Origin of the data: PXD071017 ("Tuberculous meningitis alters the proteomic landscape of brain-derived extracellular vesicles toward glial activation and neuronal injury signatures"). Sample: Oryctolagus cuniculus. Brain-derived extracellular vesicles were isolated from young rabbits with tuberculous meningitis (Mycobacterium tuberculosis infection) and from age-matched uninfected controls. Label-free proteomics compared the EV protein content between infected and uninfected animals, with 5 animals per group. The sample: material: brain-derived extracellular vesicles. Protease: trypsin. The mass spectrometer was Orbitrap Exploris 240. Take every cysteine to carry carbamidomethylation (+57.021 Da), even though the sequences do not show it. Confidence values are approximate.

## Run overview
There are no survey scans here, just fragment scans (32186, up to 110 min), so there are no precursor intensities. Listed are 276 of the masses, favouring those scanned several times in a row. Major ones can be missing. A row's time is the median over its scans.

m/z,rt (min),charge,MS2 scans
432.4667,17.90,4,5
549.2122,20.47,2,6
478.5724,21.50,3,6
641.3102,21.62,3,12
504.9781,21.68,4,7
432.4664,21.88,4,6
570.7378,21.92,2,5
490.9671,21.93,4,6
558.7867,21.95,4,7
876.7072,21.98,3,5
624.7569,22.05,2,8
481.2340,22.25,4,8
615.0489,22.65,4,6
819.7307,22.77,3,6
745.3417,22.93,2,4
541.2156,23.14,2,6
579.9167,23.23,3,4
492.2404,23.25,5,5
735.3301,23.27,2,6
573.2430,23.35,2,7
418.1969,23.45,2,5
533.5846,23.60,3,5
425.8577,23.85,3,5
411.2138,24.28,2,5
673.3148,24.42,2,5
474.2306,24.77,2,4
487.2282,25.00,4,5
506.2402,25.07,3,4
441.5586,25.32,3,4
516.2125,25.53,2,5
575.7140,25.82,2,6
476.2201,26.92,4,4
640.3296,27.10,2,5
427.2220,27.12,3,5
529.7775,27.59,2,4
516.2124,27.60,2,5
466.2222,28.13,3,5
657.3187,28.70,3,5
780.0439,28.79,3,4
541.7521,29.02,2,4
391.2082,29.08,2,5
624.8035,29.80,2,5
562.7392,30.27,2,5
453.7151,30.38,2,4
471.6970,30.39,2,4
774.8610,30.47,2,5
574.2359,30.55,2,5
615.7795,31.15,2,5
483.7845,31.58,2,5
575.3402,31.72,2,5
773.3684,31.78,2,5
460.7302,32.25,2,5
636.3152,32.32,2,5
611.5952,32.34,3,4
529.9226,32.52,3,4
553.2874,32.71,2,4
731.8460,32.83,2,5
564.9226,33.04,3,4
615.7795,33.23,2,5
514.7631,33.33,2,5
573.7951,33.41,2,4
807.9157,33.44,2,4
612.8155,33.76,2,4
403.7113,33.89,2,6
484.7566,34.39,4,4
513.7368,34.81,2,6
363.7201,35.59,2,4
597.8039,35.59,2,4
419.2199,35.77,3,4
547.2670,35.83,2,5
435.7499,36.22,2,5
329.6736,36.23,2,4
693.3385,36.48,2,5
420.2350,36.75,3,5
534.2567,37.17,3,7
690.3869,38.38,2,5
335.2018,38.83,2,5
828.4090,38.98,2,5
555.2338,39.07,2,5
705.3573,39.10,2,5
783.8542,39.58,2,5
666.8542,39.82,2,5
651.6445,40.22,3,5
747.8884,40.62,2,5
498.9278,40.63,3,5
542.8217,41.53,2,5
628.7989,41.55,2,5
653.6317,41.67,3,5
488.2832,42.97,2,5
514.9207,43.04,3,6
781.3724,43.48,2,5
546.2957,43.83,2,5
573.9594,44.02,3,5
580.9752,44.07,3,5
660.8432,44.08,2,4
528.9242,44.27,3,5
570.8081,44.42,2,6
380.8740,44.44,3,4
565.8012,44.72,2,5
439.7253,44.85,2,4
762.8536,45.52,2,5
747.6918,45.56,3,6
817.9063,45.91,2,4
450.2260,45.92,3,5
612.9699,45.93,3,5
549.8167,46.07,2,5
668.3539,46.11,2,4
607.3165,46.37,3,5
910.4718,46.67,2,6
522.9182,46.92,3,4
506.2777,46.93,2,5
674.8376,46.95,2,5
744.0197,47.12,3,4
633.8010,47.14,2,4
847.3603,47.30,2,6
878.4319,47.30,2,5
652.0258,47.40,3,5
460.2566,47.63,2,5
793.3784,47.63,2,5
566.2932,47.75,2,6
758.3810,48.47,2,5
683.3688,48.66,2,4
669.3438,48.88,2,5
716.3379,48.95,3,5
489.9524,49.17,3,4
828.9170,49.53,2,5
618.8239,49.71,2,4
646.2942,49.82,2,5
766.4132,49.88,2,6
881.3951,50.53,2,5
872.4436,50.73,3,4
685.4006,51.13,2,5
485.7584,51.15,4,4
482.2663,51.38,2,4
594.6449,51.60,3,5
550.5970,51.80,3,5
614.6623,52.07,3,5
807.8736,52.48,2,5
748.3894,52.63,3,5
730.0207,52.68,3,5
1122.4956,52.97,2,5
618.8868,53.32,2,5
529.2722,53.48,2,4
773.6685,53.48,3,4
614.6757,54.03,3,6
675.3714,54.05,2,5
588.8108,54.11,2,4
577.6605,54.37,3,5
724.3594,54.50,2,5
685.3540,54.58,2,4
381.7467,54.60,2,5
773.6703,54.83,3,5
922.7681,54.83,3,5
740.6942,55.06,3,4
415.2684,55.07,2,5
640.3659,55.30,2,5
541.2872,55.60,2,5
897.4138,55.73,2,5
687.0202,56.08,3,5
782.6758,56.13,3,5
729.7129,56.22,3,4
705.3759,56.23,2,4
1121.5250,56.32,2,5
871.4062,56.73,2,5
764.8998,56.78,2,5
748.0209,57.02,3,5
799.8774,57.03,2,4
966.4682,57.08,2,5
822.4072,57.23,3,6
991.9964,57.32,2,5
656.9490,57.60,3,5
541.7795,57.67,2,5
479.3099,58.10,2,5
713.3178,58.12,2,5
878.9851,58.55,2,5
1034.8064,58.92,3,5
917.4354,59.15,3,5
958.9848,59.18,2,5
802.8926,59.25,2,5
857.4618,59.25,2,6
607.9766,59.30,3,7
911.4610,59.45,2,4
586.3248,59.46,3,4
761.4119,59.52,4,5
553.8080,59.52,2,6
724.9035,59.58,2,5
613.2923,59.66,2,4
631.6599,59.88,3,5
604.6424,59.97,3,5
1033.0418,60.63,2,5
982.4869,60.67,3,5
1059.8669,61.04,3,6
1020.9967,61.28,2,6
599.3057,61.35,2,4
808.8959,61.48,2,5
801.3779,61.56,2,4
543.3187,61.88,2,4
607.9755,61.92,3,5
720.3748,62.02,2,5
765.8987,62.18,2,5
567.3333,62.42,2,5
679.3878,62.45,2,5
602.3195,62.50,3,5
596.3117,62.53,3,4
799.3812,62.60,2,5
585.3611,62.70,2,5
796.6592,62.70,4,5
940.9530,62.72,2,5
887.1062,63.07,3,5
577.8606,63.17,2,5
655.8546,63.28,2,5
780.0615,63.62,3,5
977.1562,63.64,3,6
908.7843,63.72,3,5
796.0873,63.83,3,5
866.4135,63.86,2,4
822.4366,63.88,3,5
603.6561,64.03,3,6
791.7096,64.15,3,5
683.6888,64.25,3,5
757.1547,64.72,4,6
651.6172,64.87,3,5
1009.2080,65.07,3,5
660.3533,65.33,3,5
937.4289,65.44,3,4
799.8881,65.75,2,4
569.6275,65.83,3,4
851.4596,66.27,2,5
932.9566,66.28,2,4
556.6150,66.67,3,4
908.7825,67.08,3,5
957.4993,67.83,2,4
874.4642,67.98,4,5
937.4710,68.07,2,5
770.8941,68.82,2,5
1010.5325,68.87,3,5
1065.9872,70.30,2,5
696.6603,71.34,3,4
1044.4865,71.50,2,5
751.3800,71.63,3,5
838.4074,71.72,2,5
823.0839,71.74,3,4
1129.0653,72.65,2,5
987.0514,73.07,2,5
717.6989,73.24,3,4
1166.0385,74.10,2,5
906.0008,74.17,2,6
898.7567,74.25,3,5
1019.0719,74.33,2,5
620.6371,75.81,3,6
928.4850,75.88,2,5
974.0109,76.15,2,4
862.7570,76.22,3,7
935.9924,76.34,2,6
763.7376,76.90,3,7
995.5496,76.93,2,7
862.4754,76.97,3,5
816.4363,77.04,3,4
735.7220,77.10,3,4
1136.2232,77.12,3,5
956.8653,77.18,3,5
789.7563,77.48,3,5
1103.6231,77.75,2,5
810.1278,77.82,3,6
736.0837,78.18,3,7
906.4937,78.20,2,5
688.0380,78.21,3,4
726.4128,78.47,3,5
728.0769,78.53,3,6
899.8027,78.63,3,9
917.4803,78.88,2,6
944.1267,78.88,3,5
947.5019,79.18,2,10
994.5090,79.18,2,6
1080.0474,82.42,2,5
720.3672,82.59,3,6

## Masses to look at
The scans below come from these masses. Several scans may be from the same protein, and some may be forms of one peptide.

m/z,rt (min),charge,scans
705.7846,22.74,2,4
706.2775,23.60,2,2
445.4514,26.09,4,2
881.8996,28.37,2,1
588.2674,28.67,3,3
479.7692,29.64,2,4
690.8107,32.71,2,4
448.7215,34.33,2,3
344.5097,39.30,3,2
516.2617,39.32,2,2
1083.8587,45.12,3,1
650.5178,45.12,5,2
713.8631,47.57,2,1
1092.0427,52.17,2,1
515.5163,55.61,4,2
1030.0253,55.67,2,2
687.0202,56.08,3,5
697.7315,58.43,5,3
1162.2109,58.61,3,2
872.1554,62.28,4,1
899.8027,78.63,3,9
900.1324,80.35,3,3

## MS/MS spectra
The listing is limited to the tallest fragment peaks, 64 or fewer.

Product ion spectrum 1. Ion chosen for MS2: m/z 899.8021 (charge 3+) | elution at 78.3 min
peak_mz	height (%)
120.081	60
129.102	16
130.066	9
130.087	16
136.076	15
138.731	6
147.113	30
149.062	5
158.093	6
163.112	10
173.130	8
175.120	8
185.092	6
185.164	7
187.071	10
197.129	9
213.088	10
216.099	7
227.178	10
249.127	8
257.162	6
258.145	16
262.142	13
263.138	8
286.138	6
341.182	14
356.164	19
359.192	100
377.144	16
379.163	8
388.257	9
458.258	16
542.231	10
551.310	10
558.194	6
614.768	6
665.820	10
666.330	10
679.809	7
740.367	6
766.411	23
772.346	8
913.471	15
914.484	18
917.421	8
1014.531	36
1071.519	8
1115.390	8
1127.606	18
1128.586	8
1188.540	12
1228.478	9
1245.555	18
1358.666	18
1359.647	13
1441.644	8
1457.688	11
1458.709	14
Annotation: 120.081 imm(F), 129.102 y1-H2O, 130.087 y1-NH3, 136.076 imm(Y), 147.113 y1, 257.162 y2-H2O, 258.145 y2-NH3, 286.138 internal-VGE, 377.144 b3, 379.163 internal-SQY, 388.257 y3, 551.310 y4, 614.768 b11-NH3 2+, 679.809 b12 2+, 766.411 y6, 913.471 y7, 1014.531 y8, 1127.606 y9, 1188.540 b10, 1245.555 b11, 1457.688 b13
ID: FNDVGEEHFIGLVLITFSQYLQK (99%)
Protein: Albumin (ALB, P49065)

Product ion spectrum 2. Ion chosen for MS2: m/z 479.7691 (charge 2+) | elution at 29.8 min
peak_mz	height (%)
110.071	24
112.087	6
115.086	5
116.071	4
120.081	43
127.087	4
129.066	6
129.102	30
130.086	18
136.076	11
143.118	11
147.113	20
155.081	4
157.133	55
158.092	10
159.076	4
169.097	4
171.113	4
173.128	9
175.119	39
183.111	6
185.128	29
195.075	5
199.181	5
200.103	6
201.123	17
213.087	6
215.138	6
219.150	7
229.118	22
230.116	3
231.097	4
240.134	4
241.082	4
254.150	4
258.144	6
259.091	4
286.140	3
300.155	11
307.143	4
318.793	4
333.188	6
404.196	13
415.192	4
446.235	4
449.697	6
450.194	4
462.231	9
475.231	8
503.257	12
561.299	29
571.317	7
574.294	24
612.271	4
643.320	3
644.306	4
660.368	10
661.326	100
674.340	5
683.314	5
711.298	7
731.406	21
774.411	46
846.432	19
Annotation: 112.087 imm(R-NH3), 157.133 a2, 158.092 y1-NH3, 175.119 y1, 185.128 b2, 415.192 y3-NH3, 503.257 y4, 574.294 y5, 643.320 y6-H2O, 644.306 y6-NH3, 661.326 y6, 774.411 y7
ID: ALISAAQER (99%)
Protein: a variant or close relative of Albumin (ALB, P49065)

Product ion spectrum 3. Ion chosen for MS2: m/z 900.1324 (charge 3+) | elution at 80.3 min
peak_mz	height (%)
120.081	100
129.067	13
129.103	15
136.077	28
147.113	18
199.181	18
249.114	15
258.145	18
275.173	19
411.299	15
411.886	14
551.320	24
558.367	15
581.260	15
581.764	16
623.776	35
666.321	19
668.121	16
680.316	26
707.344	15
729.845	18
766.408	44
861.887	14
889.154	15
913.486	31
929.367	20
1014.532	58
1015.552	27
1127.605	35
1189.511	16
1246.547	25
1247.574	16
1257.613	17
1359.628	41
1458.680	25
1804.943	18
Compared with scan 1, the neutral mass is about 0.99 Da heavier. Recurring here: scan 1's y1, y4, y6, y7, y8 and y9. Shifted by that mass, divided by the ion's charge: that scan's b10 to 1189.511, b11 to 1246.547, b12 2+ to 680.316, b13 to 1458.680.
Annotation: 120.081 imm(F), 129.103 y1-H2O, 136.077 imm(Y), 147.113 y1, 258.145 y2-NH3, 275.173 y2, 551.320 y4, 623.776 b11 2+, 680.316 b12 2+, 729.845 b13 2+, 766.408 y6, 913.486 y7, 929.367 b8, 1014.532 y8, 1127.605 y9, 1189.511 b10, 1246.547 b11, 1359.628 b12, 1458.680 b13
ID: FN[Deamidated]DVGEEHFIGLVLITFSQYLQK (90%)
Protein: Albumin (ALB, P49065)

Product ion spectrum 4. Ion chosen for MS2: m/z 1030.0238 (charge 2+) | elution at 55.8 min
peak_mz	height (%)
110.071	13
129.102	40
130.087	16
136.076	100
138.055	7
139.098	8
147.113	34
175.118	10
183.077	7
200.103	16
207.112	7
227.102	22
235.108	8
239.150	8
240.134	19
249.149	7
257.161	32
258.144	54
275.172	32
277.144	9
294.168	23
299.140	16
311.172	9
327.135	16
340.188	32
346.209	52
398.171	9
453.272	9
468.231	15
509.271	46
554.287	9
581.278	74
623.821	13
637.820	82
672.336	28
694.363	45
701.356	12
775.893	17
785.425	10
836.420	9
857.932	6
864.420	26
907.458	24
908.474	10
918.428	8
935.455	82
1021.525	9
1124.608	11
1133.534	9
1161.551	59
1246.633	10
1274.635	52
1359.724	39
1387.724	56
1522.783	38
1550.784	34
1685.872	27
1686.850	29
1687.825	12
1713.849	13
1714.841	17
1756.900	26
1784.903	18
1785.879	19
Annotation: 110.071 imm(H), 129.102 y1-H2O, 130.087 y1-NH3, 136.076 imm(Y), 147.113 y1, 200.103 internal-AQ, 207.112 internal-YA-CO, 227.102 internal-PE, 235.108 internal-YA, 257.161 y2-H2O, 258.144 y2-NH3, 275.172 y2, 277.144 b2-NH3, 294.168 b2, 299.140 internal-YY-CO, 327.135 internal-YY, 340.188 internal-PEL, 346.209 y3, 398.171 internal-YYA, 453.272 internal-PELL, 509.271 y4, 554.287 b4, 581.278 b9 2+, 637.820 b10 2+, 672.336 y5, 694.363 b11 2+, 701.356 b5, 775.893 b12 2+, 785.425 y6, 836.420 a6, 864.420 b6, 907.458 a7, 918.428 b7-NH3, 935.455 b7, 1021.525 prec-NH3 2+, 1124.608 y9, 1161.551 b9, 1246.633 a10, 1274.635 b10, 1359.724 a11, 1387.724 b11, 1522.783 a12, 1550.784 b12, 1713.849 b13, 1714.841 b13 isotope, 1756.900 a14, 1784.903 b14
ID: RHPYFYAPELLYYAQK (99%)
Protein: Albumin (ALB, P49065)

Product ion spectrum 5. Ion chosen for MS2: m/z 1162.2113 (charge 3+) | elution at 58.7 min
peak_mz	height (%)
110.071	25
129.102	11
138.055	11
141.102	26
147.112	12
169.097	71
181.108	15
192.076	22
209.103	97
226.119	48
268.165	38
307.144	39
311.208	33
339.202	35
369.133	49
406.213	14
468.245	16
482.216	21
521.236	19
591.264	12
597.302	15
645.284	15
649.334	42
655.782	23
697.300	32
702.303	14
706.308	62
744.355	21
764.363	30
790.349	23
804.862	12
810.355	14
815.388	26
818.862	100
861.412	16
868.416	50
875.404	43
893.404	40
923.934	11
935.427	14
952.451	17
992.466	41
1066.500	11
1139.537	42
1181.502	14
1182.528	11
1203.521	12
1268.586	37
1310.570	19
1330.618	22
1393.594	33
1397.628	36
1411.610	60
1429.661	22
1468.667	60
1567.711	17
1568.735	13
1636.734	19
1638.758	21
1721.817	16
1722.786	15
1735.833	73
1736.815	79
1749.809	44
Annotation: 110.071 imm(H), 129.102 y1-H2O, 141.102 internal-PA-CO, 147.112 y1, 169.097 internal-PA, 181.108 a2, 209.103 b2, 226.119 internal-PAG, 268.165 internal-GLP, 307.144 y2, 339.202 internal-PAGL, 369.133 b3, 406.213 y3, 468.245 internal-PAVAE, 482.216 b4, 521.236 y4, 591.264 b10 2+, 645.284 b5, 649.334 y5, 655.782 b11 2+, 697.300 b12-H2O 2+, 702.303 b6, 706.308 b12 2+, 764.363 y6, 790.349 b14 2+, 810.355 b15-NH3 2+, 815.388 b7, 818.862 b15 2+, 868.416 y15 2+, 875.404 b16 2+, 893.404 y7, 923.934 b17 2+, 952.451 b8, 992.466 y8, 1066.500 b9, 1139.537 y9, 1181.502 b10, 1268.586 y10, 1310.570 b11, 1393.594 b12-H2O, 1397.628 y11, 1411.610 b12, 1468.667 y12, 1567.711 y13, 1636.734 b15, 1638.758 y14, 1721.817 a16, 1735.833 y15, 1749.809 b16
ID: AHCIYGLHNDETPAGLPAVAEEFVEDKDVCK (99%)
Protein: Albumin (ALB, P49065)

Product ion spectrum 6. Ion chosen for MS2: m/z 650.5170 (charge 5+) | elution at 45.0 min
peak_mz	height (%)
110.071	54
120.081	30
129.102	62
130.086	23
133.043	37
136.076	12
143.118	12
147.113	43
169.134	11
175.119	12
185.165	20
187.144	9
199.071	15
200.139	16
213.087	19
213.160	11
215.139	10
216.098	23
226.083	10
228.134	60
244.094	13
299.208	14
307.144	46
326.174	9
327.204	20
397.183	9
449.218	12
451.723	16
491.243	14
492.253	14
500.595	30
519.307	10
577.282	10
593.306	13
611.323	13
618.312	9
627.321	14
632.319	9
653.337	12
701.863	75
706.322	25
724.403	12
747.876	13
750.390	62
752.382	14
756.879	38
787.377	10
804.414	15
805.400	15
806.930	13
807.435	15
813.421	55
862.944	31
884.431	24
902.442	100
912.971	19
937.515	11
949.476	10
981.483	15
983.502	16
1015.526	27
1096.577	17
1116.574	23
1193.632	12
Annotation: 110.071 imm(H), 120.081 imm(F), 129.102 y1-H2O, 130.086 y1-NH3, 133.043 imm(C(cam)), 147.113 y1, 216.098 a2, 226.083 b2-H2O, 244.094 b2, 307.144 y2, 326.174 internal-PDL, 500.595 y13 3+, 653.337 y11 2+, 701.863 y12 2+, 750.390 y13 2+, 806.930 y14 2+, 807.435 y14 2+ isotope, 912.971 y16 2+, 981.483 b25 3+
ID: NECFLHHKDDKPDLPPFARPEADVLCK (90%)
Protein: Albumin (ALB, P49065)
Likely interfering peptide: GGIVLTGTHTLPVEQGNMK (3+), giving 228.134 b3, 327.204 b4, 449.218 y4, 577.282 y5, 706.322 y6, 902.442 y8, 937.515 b10, 1015.526 y9, 1116.574 y10

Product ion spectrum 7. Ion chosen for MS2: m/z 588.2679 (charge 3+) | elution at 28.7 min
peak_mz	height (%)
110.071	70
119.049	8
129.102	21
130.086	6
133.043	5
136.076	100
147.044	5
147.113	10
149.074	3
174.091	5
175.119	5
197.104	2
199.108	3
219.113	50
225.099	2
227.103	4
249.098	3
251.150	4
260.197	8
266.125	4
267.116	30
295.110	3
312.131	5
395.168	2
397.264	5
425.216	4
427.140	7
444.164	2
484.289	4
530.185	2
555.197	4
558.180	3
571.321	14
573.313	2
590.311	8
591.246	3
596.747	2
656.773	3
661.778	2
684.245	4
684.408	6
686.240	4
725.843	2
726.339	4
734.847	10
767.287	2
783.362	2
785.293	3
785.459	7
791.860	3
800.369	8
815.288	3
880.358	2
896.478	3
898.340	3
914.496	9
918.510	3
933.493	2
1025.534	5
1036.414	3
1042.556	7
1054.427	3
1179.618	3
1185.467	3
Annotation: 110.071 imm(H), 129.102 y1-H2O, 130.086 y1-NH3, 133.043 imm(C(cam)), 136.076 imm(Y), 147.113 y1, 197.104 internal-SH-CO, 225.099 internal-SH, 251.150 internal-HL, 260.197 y2, 266.125 internal-HQ, 267.116 a2, 295.110 b2, 312.131 internal-SSH, 395.168 internal-EHQ, 425.216 internal-ISSH, 427.140 internal-CEH, 484.289 y4, 555.197 internal-CEHQ, 558.180 internal-MCEH, 571.321 y5, 590.311 y10 2+, 596.747 b9 2+, 684.408 y6, 725.843 y12-H2O 2+, 726.339 y12-NH3 2+, 734.847 y12 2+, 785.459 y7, 791.860 y13-NH3 2+, 800.369 y13 2+, 896.478 y8-H2O, 914.496 y8, 1025.534 y9-NH3, 1042.556 y9, 1179.618 y10
ID: YMCEHQETISSHLK (99%)
Protein: Albumin (ALB, P49065)

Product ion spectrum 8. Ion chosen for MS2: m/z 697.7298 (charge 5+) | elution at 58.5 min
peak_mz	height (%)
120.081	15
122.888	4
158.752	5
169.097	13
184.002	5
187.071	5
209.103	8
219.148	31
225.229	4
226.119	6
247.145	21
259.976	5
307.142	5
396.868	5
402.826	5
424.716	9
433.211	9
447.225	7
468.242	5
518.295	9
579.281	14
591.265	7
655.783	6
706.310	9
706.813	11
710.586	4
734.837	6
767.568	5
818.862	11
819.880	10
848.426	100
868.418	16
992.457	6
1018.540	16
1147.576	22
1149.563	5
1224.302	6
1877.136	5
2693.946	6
Same neutral mass as scan 5, in a different charge state and at about the same time. Recurring here: scan 5's b2, b10 2+, b11 2+, b12 2+, b15 2+, y2, y8 and y15 2+.
Annotation: 120.081 imm(F), 209.103 b2, 226.119 internal-PAG, 307.142 y2, 468.242 internal-PAVAE, 579.281 y15 3+, 591.265 b10 2+, 655.783 b11 2+, 706.310 b12 2+, 706.813 b12 2+ isotope, 734.837 y12 2+, 818.862 b15 2+, 819.880 y14 2+, 868.418 y15 2+, 992.457 y8
ID: AHCIYGLHNDETPAGLPAVAEEFVEDKDVCK (90%)
Protein: Albumin (ALB, P49065)

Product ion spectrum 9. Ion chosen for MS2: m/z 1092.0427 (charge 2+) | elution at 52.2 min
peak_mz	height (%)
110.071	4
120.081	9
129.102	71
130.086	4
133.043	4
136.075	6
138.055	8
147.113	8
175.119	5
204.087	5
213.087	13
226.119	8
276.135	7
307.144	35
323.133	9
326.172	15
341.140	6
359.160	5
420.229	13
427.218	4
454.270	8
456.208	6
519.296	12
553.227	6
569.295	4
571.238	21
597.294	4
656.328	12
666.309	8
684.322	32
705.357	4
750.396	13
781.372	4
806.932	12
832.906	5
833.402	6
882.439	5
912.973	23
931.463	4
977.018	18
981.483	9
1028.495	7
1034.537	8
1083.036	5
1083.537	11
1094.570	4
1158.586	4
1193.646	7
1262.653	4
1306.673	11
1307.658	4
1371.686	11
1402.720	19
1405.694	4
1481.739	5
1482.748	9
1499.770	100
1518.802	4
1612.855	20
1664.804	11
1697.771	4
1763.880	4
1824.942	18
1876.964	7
Relative to scan 6, the neutral mass is about 1065.48 Da lighter. The peaks in common include that scan's y1, y2, y13 2+, y14 2+ and y16 2+.
Annotation: 120.081 imm(F), 129.102 y1-H2O, 130.086 y1-NH3, 133.043 imm(C(cam)), 147.113 y1, 213.087 internal-PD, 307.144 y2, 326.172 internal-PDL, 341.140 b3-H2O, 359.160 b3, 420.229 y3, 454.270 internal-KPDL, 456.208 b4, 519.296 y4, 553.227 b5-H2O, 571.238 b5, 656.328 a6, 666.309 b6-H2O, 684.322 b6, 705.357 y6, 750.396 y13 2+, 781.372 b7, 806.932 y14 2+, 832.906 b15 2+, 833.402 b15 2+ isotope, 882.439 b16 2+, 912.973 y16 2+, 931.463 y8, 977.018 y17 2+, 1034.537 y18 2+, 1083.036 prec-H2O 2+, 1083.537 prec-NH3 2+, 1158.586 y10, 1402.720 y12, 1481.739 y13-H2O, 1482.748 y13-NH3, 1499.770 y13, 1612.855 y14, 1664.804 b15, 1763.880 b16, 1824.942 y16, 1876.964 b17
ID: DDKPDLPPFARPEADVLCK (99%)
Protein: Albumin (ALB, P49065)

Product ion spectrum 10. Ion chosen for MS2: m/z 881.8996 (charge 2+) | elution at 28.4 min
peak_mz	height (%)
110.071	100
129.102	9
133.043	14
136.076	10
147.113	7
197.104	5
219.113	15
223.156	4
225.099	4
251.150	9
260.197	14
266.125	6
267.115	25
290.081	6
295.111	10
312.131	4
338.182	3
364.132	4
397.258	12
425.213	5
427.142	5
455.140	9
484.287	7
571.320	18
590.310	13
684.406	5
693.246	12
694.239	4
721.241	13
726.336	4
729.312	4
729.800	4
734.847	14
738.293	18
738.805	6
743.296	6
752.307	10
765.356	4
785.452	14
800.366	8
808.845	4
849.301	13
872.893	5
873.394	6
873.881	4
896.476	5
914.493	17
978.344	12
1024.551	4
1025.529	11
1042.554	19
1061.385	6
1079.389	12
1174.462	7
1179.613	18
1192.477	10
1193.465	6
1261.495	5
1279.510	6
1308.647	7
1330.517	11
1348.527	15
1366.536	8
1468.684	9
Same neutral mass as scan 7, at another charge and at about the same time. Shared peaks include that scan's y6, y7, y8, y9, y10, y10 2+, y12 2+ and y13 2+.
Annotation: 110.071 imm(H), 129.102 y1-H2O, 133.043 imm(C(cam)), 136.076 imm(Y), 147.113 y1, 197.104 internal-SH-CO, 223.156 internal-HL-CO, 225.099 internal-SH, 251.150 internal-HL, 260.197 y2, 266.125 internal-HQ, 267.115 a2, 290.081 internal-CE, 295.111 b2, 312.131 internal-SSH, 338.182 internal-SHL, 397.258 y3, 425.213 internal-ISSH, 427.142 internal-CEH, 455.140 b3, 484.287 y4, 571.320 y5, 590.310 y10 2+, 684.406 y6, 693.246 a5, 721.241 b5, 726.336 y12-NH3 2+, 734.847 y12 2+, 743.296 b12-H2O 2+, 752.307 b12 2+, 785.452 y7, 800.366 y13 2+, 808.845 b13 2+, 849.301 b6, 872.893 prec-H2O 2+, 873.394 prec-H2O 2+ isotope, 896.476 y8-H2O, 914.493 y8, 978.344 b7, 1024.551 y9-H2O, 1025.529 y9-NH3, 1042.554 y9, 1061.385 b8-H2O, 1079.389 b8, 1174.462 b9-H2O, 1179.613 y10, 1192.477 b9, 1261.495 b10-H2O, 1279.510 b10, 1308.647 y11, 1348.527 b11-H2O, 1366.536 b11, 1468.684 y12
ID: YMCEHQETISSHLK (99%)
Protein: Albumin (ALB, P49065)

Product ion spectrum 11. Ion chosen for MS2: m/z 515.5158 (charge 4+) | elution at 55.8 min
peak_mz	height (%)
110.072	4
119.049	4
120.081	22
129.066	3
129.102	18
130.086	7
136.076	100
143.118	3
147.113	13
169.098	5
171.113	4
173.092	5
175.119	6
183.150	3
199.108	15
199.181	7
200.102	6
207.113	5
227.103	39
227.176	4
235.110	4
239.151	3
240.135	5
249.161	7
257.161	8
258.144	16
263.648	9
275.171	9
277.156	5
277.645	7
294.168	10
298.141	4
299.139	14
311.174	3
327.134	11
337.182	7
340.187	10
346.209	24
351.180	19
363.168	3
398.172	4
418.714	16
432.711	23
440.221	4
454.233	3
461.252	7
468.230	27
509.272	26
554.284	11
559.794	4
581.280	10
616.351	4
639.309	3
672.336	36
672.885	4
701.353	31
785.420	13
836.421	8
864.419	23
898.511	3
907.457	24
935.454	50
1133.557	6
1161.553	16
Same neutral mass as scan 4, in a different charge state and at about the same time. Shared peaks include scan 4's b9, b9 2+, y1, y2, y3, y4, y5 and y6.
Annotation: 110.072 imm(H), 120.081 imm(F), 129.102 y1-H2O, 130.086 y1-NH3, 136.076 imm(Y), 147.113 y1, 169.098 internal-AP, 199.108 internal-PE-CO, 199.181 internal-LL-CO, 200.102 internal-AQ, 207.113 internal-YA-CO, 227.103 internal-PE, 227.176 internal-LL, 235.110 internal-YA, 249.161 internal-LY-CO, 257.161 y2-H2O, 258.144 y2-NH3, 275.171 y2, 277.156 internal-LY, 277.645 b4 2+, 294.168 b2, 298.141 internal-APE, 299.139 internal-YY-CO, 327.134 internal-YY, 340.187 internal-PEL, 346.209 y3, 351.180 b5 2+, 363.168 internal-YAQ, 398.172 internal-YYA, 432.711 b6 2+, 440.221 internal-LYY, 468.230 b7 2+, 509.272 y4, 554.284 b4, 581.280 b9 2+, 672.336 y5, 701.353 b5, 785.420 y6, 836.421 a6, 864.419 b6, 898.511 y7, 907.457 a7, 935.454 b7, 1133.557 a9, 1161.553 b9
ID: RHPYFYAPELLYYAQK (99%)
Protein: Albumin (ALB, P49065)

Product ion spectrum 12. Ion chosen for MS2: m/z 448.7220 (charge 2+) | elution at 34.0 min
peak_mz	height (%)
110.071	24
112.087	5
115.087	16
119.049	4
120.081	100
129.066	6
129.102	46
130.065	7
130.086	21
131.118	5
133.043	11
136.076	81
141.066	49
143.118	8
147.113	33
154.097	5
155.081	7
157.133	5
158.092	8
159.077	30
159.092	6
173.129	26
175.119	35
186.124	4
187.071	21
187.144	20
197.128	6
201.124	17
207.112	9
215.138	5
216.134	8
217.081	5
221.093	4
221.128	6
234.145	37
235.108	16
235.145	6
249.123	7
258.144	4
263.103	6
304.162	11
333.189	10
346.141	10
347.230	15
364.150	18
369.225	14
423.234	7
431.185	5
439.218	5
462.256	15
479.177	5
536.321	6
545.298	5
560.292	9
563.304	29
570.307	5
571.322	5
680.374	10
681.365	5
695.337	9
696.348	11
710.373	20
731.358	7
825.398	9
Annotation: 120.081 imm(F), 129.102 y1-H2O, 130.086 y1-NH3, 147.113 y1, 159.077 a2, 187.071 b2, 216.134 y2-H2O, 234.145 y2, 346.141 internal-DFT-H2O, 347.230 y3, 364.150 internal-DFT, 462.256 y4, 479.177 internal-DFTD, 545.298 y5-H2O, 563.304 y5, 710.373 y6, 825.398 y7
ID: ADFTDISK (99%)
Protein: Albumin (ALB, P49065)

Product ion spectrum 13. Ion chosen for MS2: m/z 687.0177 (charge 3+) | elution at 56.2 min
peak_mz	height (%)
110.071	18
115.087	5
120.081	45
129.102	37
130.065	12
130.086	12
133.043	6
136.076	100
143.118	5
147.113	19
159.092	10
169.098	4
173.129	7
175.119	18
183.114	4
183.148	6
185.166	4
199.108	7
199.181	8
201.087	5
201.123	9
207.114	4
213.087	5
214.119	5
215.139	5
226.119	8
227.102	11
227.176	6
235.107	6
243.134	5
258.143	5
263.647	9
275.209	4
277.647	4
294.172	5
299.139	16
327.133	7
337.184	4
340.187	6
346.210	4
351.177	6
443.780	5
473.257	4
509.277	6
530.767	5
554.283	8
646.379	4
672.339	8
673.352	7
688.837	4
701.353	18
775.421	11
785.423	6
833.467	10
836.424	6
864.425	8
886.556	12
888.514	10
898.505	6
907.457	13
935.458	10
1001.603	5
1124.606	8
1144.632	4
Same neutral mass as scan 4, in a different charge state and at about the same time. The peaks in common include scan 4's b6, b7, y1, y3, y4, y5, y6 and y9.
Annotation: 110.071 imm(H), 120.081 imm(F), 129.102 y1-H2O, 130.086 y1-NH3, 136.076 imm(Y), 147.113 y1, 169.098 internal-AP, 199.108 internal-PE-CO, 199.181 internal-LL-CO, 207.114 internal-YA-CO, 215.139 internal-EL-CO, 227.102 internal-PE, 227.176 internal-LL, 235.107 internal-YA, 243.134 internal-EL, 258.143 y2-NH3, 277.647 b4 2+, 294.172 b2, 299.139 internal-YY-CO, 327.133 internal-YY, 340.187 internal-PEL, 346.210 y3, 351.177 b5 2+, 509.277 y4, 554.283 b4, 672.339 y5, 701.353 b5, 785.423 y6, 836.424 a6, 864.425 b6, 898.505 y7, 907.457 a7, 935.458 b7, 1124.606 y9
ID: RHPYFYAPELLYYAQK (99%)
Protein: Albumin (ALB, P49065)

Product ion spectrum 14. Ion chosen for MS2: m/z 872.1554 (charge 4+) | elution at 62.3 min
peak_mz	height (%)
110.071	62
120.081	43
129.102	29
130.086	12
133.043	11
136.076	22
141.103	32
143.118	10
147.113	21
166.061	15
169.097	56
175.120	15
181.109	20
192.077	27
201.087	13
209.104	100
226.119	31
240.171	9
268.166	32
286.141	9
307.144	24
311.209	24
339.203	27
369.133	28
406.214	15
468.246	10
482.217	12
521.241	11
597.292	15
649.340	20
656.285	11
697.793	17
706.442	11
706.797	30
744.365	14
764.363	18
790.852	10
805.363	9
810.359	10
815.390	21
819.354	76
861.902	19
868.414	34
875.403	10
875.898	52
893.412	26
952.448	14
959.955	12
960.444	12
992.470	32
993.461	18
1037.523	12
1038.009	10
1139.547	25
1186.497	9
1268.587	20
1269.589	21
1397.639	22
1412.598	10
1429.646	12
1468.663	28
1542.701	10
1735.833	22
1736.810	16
Against scan 8, this peptide measures about 0.98 Da heavier. Recurring here: that scan's b2, y2, y8 and y15 2+. Moved by the same mass, divided by the ion's charge: that scan's b11 2+ to 656.285, b12 2+ to 706.797, b15 2+ to 819.354.
Annotation: 110.071 imm(H), 120.081 imm(F), 129.102 y1-H2O, 130.086 y1-NH3, 133.043 imm(C(cam)), 136.076 imm(Y), 141.103 internal-PA-CO, 147.113 y1, 169.097 internal-PA, 181.109 a2, 201.087 internal-AE, 209.104 b2, 226.119 internal-PAG, 268.166 internal-GLP, 307.144 y2, 339.203 internal-PAGL, 369.133 b3, 406.214 y3, 468.246 internal-PAVAE, 482.217 b4, 521.241 y4, 597.292 internal-PAVAEE, 649.340 y5, 656.285 b11 2+, 697.793 b12-H2O 2+, 706.797 b12 2+, 764.363 y6, 790.852 b14 2+, 810.359 b15-H2O 2+, 815.390 b7, 819.354 b15 2+, 868.414 y15 2+, 875.403 y7-H2O, 875.898 b16 2+, 893.412 y7, 952.448 b8, 959.955 b18 2+, 992.470 y8, 1037.523 y19 2+, 1139.547 y9, 1268.587 y10, 1269.589 y10 isotope, 1397.639 y11, 1412.598 b12, 1468.663 y12, 1735.833 y15
ID: AHCIYGLHN[Deamidated]DETPAGLPAVAEEFVEDKDVCK (90%)
Protein: Albumin (ALB, P49065)

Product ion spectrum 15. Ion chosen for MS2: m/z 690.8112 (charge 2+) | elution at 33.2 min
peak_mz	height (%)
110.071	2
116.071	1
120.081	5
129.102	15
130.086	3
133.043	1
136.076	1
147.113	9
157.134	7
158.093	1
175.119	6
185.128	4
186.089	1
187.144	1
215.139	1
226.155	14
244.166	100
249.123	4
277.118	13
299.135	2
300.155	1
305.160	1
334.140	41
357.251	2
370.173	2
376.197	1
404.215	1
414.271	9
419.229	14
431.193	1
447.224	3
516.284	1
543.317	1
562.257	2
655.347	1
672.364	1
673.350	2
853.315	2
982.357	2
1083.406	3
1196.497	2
Annotation: 129.102 y1-H2O, 130.086 y1-NH3, 133.043 imm(C(cam)), 147.113 y1, 157.134 a2, 185.128 b2, 404.215 y4, 853.315 y7, 982.357 y8, 1083.406 y9, 1196.497 y10
ID: AILTECCEAADK (90%)
Protein: Albumin (ALB, P49065)

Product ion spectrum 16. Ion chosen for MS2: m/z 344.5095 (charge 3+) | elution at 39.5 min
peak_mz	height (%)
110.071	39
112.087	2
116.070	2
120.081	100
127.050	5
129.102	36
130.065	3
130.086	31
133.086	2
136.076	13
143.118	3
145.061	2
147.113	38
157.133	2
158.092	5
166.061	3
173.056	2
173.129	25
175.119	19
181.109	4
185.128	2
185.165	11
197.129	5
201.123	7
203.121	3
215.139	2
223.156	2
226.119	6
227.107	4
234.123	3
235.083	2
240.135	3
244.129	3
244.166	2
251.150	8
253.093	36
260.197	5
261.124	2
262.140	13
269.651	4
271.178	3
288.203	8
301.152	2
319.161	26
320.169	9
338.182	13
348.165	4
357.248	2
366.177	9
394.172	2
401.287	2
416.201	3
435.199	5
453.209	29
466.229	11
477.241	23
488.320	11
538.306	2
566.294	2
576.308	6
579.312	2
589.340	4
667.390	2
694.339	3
Annotation: 110.071 imm(H), 120.081 imm(F), 129.102 y1-H2O, 130.086 y1-NH3, 145.061 internal-GD-CO, 147.113 y1, 173.056 internal-GD, 173.129 a2, 201.123 b2, 223.156 internal-LH-CO, 227.107 b4 2+, 244.129 y2-H2O, 251.150 internal-LH, 253.093 internal-HD, 262.140 y2, 301.152 y3-H2O, 319.161 y3, 320.169 b3-H2O, 338.182 b3, 366.177 internal-LHD, 416.201 y7 2+, 435.199 b4-H2O, 453.209 b4, 466.229 y4, 566.294 b5, 579.312 y5, 694.339 y6
ID: SLHDIFGDK (99%)
Protein: Albumin (ALB, P49065)

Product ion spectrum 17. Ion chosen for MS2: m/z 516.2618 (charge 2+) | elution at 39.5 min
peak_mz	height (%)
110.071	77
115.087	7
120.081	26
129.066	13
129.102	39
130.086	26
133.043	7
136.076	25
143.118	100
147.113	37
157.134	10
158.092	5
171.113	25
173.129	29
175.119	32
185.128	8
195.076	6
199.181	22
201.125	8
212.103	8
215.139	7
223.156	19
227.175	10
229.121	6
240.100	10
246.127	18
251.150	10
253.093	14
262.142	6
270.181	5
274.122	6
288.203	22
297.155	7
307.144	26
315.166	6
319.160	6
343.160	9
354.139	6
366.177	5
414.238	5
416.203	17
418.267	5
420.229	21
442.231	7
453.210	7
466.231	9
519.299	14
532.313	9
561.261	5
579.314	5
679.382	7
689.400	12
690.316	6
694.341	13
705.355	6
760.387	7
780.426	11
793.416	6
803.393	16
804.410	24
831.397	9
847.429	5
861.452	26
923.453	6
Same neutral mass as scan 16, at another charge and at about the same time. Shared peaks include that scan's b4, y1, y2, y3, y4, y5, y6 and y7 2+.
Annotation: 110.071 imm(H), 120.081 imm(F), 129.102 y1-H2O, 130.086 y1-NH3, 147.113 y1, 173.129 a2, 201.125 b2, 262.142 y2, 319.160 y3, 366.177 internal-LHD, 416.203 y7 2+, 453.210 b4, 466.231 y4, 579.314 y5, 694.341 y6, 831.397 y7
ID: SLHDIFGDK (99%)
Protein: Albumin (ALB, P49065)
Likely interfering peptide: AVGDGIVLCK (2+), giving 171.113 b2, 307.144 y2, 343.160 b4, 420.229 y3, 519.299 y4, 689.400 y6, 861.452 y8

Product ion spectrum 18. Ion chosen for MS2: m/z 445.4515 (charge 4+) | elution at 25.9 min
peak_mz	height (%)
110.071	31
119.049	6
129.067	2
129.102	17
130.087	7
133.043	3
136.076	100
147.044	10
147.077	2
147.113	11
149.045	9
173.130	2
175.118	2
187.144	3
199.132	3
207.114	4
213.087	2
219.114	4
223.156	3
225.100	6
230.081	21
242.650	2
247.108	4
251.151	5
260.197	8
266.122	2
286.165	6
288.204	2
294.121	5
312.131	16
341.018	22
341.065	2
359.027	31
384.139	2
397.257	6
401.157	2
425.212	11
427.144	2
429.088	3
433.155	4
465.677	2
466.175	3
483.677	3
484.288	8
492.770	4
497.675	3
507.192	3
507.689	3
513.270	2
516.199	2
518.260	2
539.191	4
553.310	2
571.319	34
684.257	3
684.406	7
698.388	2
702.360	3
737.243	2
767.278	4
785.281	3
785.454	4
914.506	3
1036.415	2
Compared with scan 10, the neutral mass is about 15.99 Da heavier. The peaks in common include scan 10's y1, y2, y3, y4, y5, y6, y7 and y8. Shifted by that mass: scan 10's b5 to 737.243.
Annotation: 110.071 imm(H), 129.102 y1-H2O, 130.087 y1-NH3, 133.043 imm(C(cam)), 136.076 imm(Y), 147.113 y1, 199.132 y3 2+, 223.156 internal-HL-CO, 225.100 internal-SH, 242.650 y4 2+, 247.108 b2-CH4SO, 251.151 internal-HL, 260.197 y2, 286.165 y5 2+, 294.121 internal-SSH-H2O, 312.131 internal-SSH, 397.257 y3, 425.212 internal-ISSH, 427.144 internal-CEH, 433.155 b6 2+, 484.288 y4, 497.675 b7 2+, 513.270 y9-NH3 2+, 539.191 b8-H2O 2+, 553.310 y5-H2O, 571.319 y5, 684.406 y6, 737.243 b5, 785.454 y7, 914.506 y8
ID: YM[Oxidation]CEHQETISSHLK (99%)
Protein: Albumin (ALB, P49065)

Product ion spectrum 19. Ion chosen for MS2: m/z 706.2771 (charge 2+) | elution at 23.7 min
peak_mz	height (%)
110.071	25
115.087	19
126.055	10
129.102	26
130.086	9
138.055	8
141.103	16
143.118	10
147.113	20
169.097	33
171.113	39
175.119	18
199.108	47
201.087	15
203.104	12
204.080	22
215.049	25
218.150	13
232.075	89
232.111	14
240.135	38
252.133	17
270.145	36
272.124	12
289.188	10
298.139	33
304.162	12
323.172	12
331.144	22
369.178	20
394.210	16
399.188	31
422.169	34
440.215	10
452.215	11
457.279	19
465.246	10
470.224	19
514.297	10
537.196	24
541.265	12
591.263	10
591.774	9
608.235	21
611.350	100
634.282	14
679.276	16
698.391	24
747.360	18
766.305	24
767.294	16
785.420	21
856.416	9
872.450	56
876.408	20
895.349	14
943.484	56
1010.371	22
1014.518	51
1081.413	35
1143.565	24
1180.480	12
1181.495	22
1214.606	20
Annotation: 129.102 y1-H2O, 130.086 y1-NH3, 147.113 y1, 204.080 a2, 232.075 b2, 331.144 b3, 422.169 y3, 537.196 y4, 608.235 y5, 679.276 y6, 766.305 y7, 895.349 y8, 1010.371 y9, 1081.413 y10, 1180.480 y11
ID: ACVADESAAN[Deamidated]CDK (99%)
Protein: Albumin (ALB, P49065)

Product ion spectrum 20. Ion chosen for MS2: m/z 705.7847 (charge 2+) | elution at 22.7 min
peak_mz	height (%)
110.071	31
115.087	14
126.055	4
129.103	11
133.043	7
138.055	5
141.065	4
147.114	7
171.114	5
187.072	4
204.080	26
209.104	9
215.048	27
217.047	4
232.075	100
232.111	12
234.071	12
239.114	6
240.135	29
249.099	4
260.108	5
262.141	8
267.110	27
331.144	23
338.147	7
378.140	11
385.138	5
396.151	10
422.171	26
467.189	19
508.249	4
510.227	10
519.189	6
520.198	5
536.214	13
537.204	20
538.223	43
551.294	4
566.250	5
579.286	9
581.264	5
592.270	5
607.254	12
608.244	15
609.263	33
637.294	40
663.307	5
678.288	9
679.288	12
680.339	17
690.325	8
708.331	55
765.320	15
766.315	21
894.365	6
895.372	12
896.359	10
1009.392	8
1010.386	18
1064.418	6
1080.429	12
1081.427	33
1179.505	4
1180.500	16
Against scan 19, this peptide measures about 0.98 Da lighter. The peaks in common include scan 19's b2, b3, y1 and y3. Shifted by that mass: that scan's y4 to 536.214, y5 to 607.254, y6 to 678.288, y7 to 765.320, y8 to 894.365.
Annotation: 129.103 y1-H2O, 133.043 imm(C(cam)), 147.114 y1, 204.080 a2, 232.075 b2, 262.141 y2, 331.144 b3, 422.171 y3, 519.189 y4-NH3, 536.214 y4, 607.254 y5, 678.288 y6, 765.320 y7, 894.365 y8, 1009.392 y9, 1080.429 y10, 1179.505 y11
ID: ACVADESAANCDK (99%)
Protein: Albumin (ALB, P49065)

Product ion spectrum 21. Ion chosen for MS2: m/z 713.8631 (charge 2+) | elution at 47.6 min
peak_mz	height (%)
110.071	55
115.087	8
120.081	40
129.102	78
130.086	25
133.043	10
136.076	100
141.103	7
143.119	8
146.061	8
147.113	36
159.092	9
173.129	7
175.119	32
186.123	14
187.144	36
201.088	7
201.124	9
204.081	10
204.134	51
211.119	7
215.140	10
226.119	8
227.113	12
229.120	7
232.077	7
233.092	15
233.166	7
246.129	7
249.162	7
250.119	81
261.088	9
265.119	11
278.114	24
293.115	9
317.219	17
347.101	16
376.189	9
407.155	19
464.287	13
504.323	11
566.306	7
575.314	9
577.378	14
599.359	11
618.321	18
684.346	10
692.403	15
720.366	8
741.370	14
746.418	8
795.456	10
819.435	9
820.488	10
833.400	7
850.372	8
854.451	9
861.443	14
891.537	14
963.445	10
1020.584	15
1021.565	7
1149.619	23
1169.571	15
Annotation: 120.081 imm(F), 129.102 y1-H2O, 130.086 y1-NH3, 136.076 imm(Y), 147.113 y1, 186.123 y2-H2O, 201.088 internal-EA, 201.124 internal-DL-CO, 204.134 y2, 229.120 internal-DL, 250.119 a2, 261.088 b2-NH3, 265.119 internal-YE-CO, 278.114 b2, 293.115 internal-YE, 317.219 y3, 376.189 internal-DLF, 407.155 b3, 464.287 y4, 566.306 y10-H2O 2+, 575.314 y10 2+, 577.378 y5, 692.403 y6, 820.488 y7, 850.372 b7, 891.537 y8, 963.445 b8, 1020.584 y9, 1149.619 y10
ID: NYEEAKDLFLGK (99%)
Protein: Albumin (ALB, P49065)

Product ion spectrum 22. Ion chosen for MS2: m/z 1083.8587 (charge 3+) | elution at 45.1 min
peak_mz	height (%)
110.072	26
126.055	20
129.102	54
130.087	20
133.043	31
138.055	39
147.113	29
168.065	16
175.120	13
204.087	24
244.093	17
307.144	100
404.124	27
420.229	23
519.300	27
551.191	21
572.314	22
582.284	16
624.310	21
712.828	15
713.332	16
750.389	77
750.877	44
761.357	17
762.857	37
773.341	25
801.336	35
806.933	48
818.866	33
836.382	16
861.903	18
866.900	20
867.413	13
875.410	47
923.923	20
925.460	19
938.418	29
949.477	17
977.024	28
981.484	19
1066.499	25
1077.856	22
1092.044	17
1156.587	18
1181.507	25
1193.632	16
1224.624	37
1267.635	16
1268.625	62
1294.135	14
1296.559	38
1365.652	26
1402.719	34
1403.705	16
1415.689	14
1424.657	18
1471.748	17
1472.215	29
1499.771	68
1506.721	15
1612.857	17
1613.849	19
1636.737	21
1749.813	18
Annotation: 110.072 imm(H), 129.102 y1-H2O, 130.087 y1-NH3, 133.043 imm(C(cam)), 147.113 y1, 244.093 b2, 307.144 y2, 404.124 b3, 420.229 y3, 519.300 y4, 551.191 b4, 712.828 b11 2+, 713.332 b11 2+ isotope, 750.389 y13 2+, 761.357 b12 2+, 773.341 a6, 801.336 b6, 806.933 y14 2+, 818.866 b13 2+, 866.900 b14-NH3 2+, 875.410 b14 2+, 923.923 b15 2+, 977.024 y17 2+, 1066.499 b8, 1077.856 prec-NH3 3+, 1092.044 y19 2+, 1181.507 b9, 1224.624 y21 2+, 1296.559 b10, 1365.652 b23 2+, 1402.719 y12, 1424.657 b11, 1499.771 y13, 1612.857 y14, 1613.849 y14 isotope, 1636.737 b13, 1749.813 b14
ID: NECFLHHKDDKPDLPPFARPEADVLCK as its M+1 isotope (99%)
Protein: Albumin (ALB, P49065)

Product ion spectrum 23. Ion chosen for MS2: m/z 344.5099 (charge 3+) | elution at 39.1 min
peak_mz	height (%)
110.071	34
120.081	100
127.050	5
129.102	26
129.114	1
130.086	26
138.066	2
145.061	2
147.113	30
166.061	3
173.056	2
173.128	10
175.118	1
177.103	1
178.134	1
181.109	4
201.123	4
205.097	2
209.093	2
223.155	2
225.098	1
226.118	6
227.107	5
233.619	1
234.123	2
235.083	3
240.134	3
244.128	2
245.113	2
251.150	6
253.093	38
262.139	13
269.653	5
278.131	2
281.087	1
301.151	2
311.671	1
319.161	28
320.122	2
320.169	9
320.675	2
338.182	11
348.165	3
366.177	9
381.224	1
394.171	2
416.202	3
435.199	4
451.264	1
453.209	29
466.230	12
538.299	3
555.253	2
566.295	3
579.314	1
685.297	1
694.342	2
The same neutral mass as scan 17, in a different charge state and at about the same time. The peaks in common include scan 17's b4, y1, y2, y3, y4, y5, y6 and y7 2+.
Annotation: 110.071 imm(H), 120.081 imm(F), 129.102 y1-H2O, 130.086 y1-NH3, 145.061 internal-GD-CO, 147.113 y1, 173.056 internal-GD, 173.128 a2, 177.103 internal-FG-CO, 201.123 b2, 205.097 internal-FG, 223.155 internal-LH-CO, 225.098 internal-HD-CO, 227.107 b4 2+, 233.619 y4 2+, 244.128 y2-H2O, 245.113 y2-NH3, 251.150 internal-LH, 253.093 internal-HD, 262.139 y2, 301.151 y3-H2O, 319.161 y3, 320.122 internal-FGD, 320.169 b3-H2O, 338.182 b3, 366.177 internal-LHD, 416.202 y7 2+, 435.199 b4-H2O, 453.209 b4, 466.230 y4, 538.299 a5, 566.295 b5, 579.314 y5, 694.342 y6
ID: SLHDIFGDK (99%)
Protein: Albumin (ALB, P49065)

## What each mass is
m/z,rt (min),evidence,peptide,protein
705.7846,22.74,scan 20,ACVADESAANCDK,ALB
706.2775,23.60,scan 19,ACVADESAAN[Deamidated]CDK,ALB
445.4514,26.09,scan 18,YM[Oxidation]CEHQETISSHLK,ALB
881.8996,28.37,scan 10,YMCEHQETISSHLK,ALB
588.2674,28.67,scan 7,YMCEHQETISSHLK,ALB
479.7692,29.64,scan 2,ALISAAQER,a variant or close relative of ALB
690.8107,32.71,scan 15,AILTECCEAADK,ALB
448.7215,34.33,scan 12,ADFTDISK,ALB
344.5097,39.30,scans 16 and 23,SLHDIFGDK,ALB
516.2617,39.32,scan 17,SLHDIFGDK,ALB
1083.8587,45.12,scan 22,NECFLHHKDDKPDLPPFARPEADVLCK as its M+1 isotope,ALB
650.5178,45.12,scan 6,NECFLHHKDDKPDLPPFARPEADVLCK,ALB
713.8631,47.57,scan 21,NYEEAKDLFLGK,ALB
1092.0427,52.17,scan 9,DDKPDLPPFARPEADVLCK,ALB
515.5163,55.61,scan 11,RHPYFYAPELLYYAQK,ALB
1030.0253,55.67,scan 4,RHPYFYAPELLYYAQK,ALB
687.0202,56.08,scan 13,RHPYFYAPELLYYAQK,ALB
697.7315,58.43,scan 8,AHCIYGLHNDETPAGLPAVAEEFVEDKDVCK,ALB
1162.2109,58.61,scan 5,AHCIYGLHNDETPAGLPAVAEEFVEDKDVCK,ALB
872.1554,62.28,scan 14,AHCIYGLHN[Deamidated]DETPAGLPAVAEEFVEDKDVCK,ALB
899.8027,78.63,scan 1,FNDVGEEHFIGLVLITFSQYLQK,ALB
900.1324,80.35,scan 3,FN[Deamidated]DVGEEHFIGLVLITFSQYLQK,ALB

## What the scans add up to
- Scans 1, 2, 3, 4, 5, 6, 7, 8, 9, 10, 11, 12, 13, 14, 15, 16, 17, 18, 19, 20, 21, 22 and 23: 12 peptides of Albumin (ALB, P49065) or of its close relatives.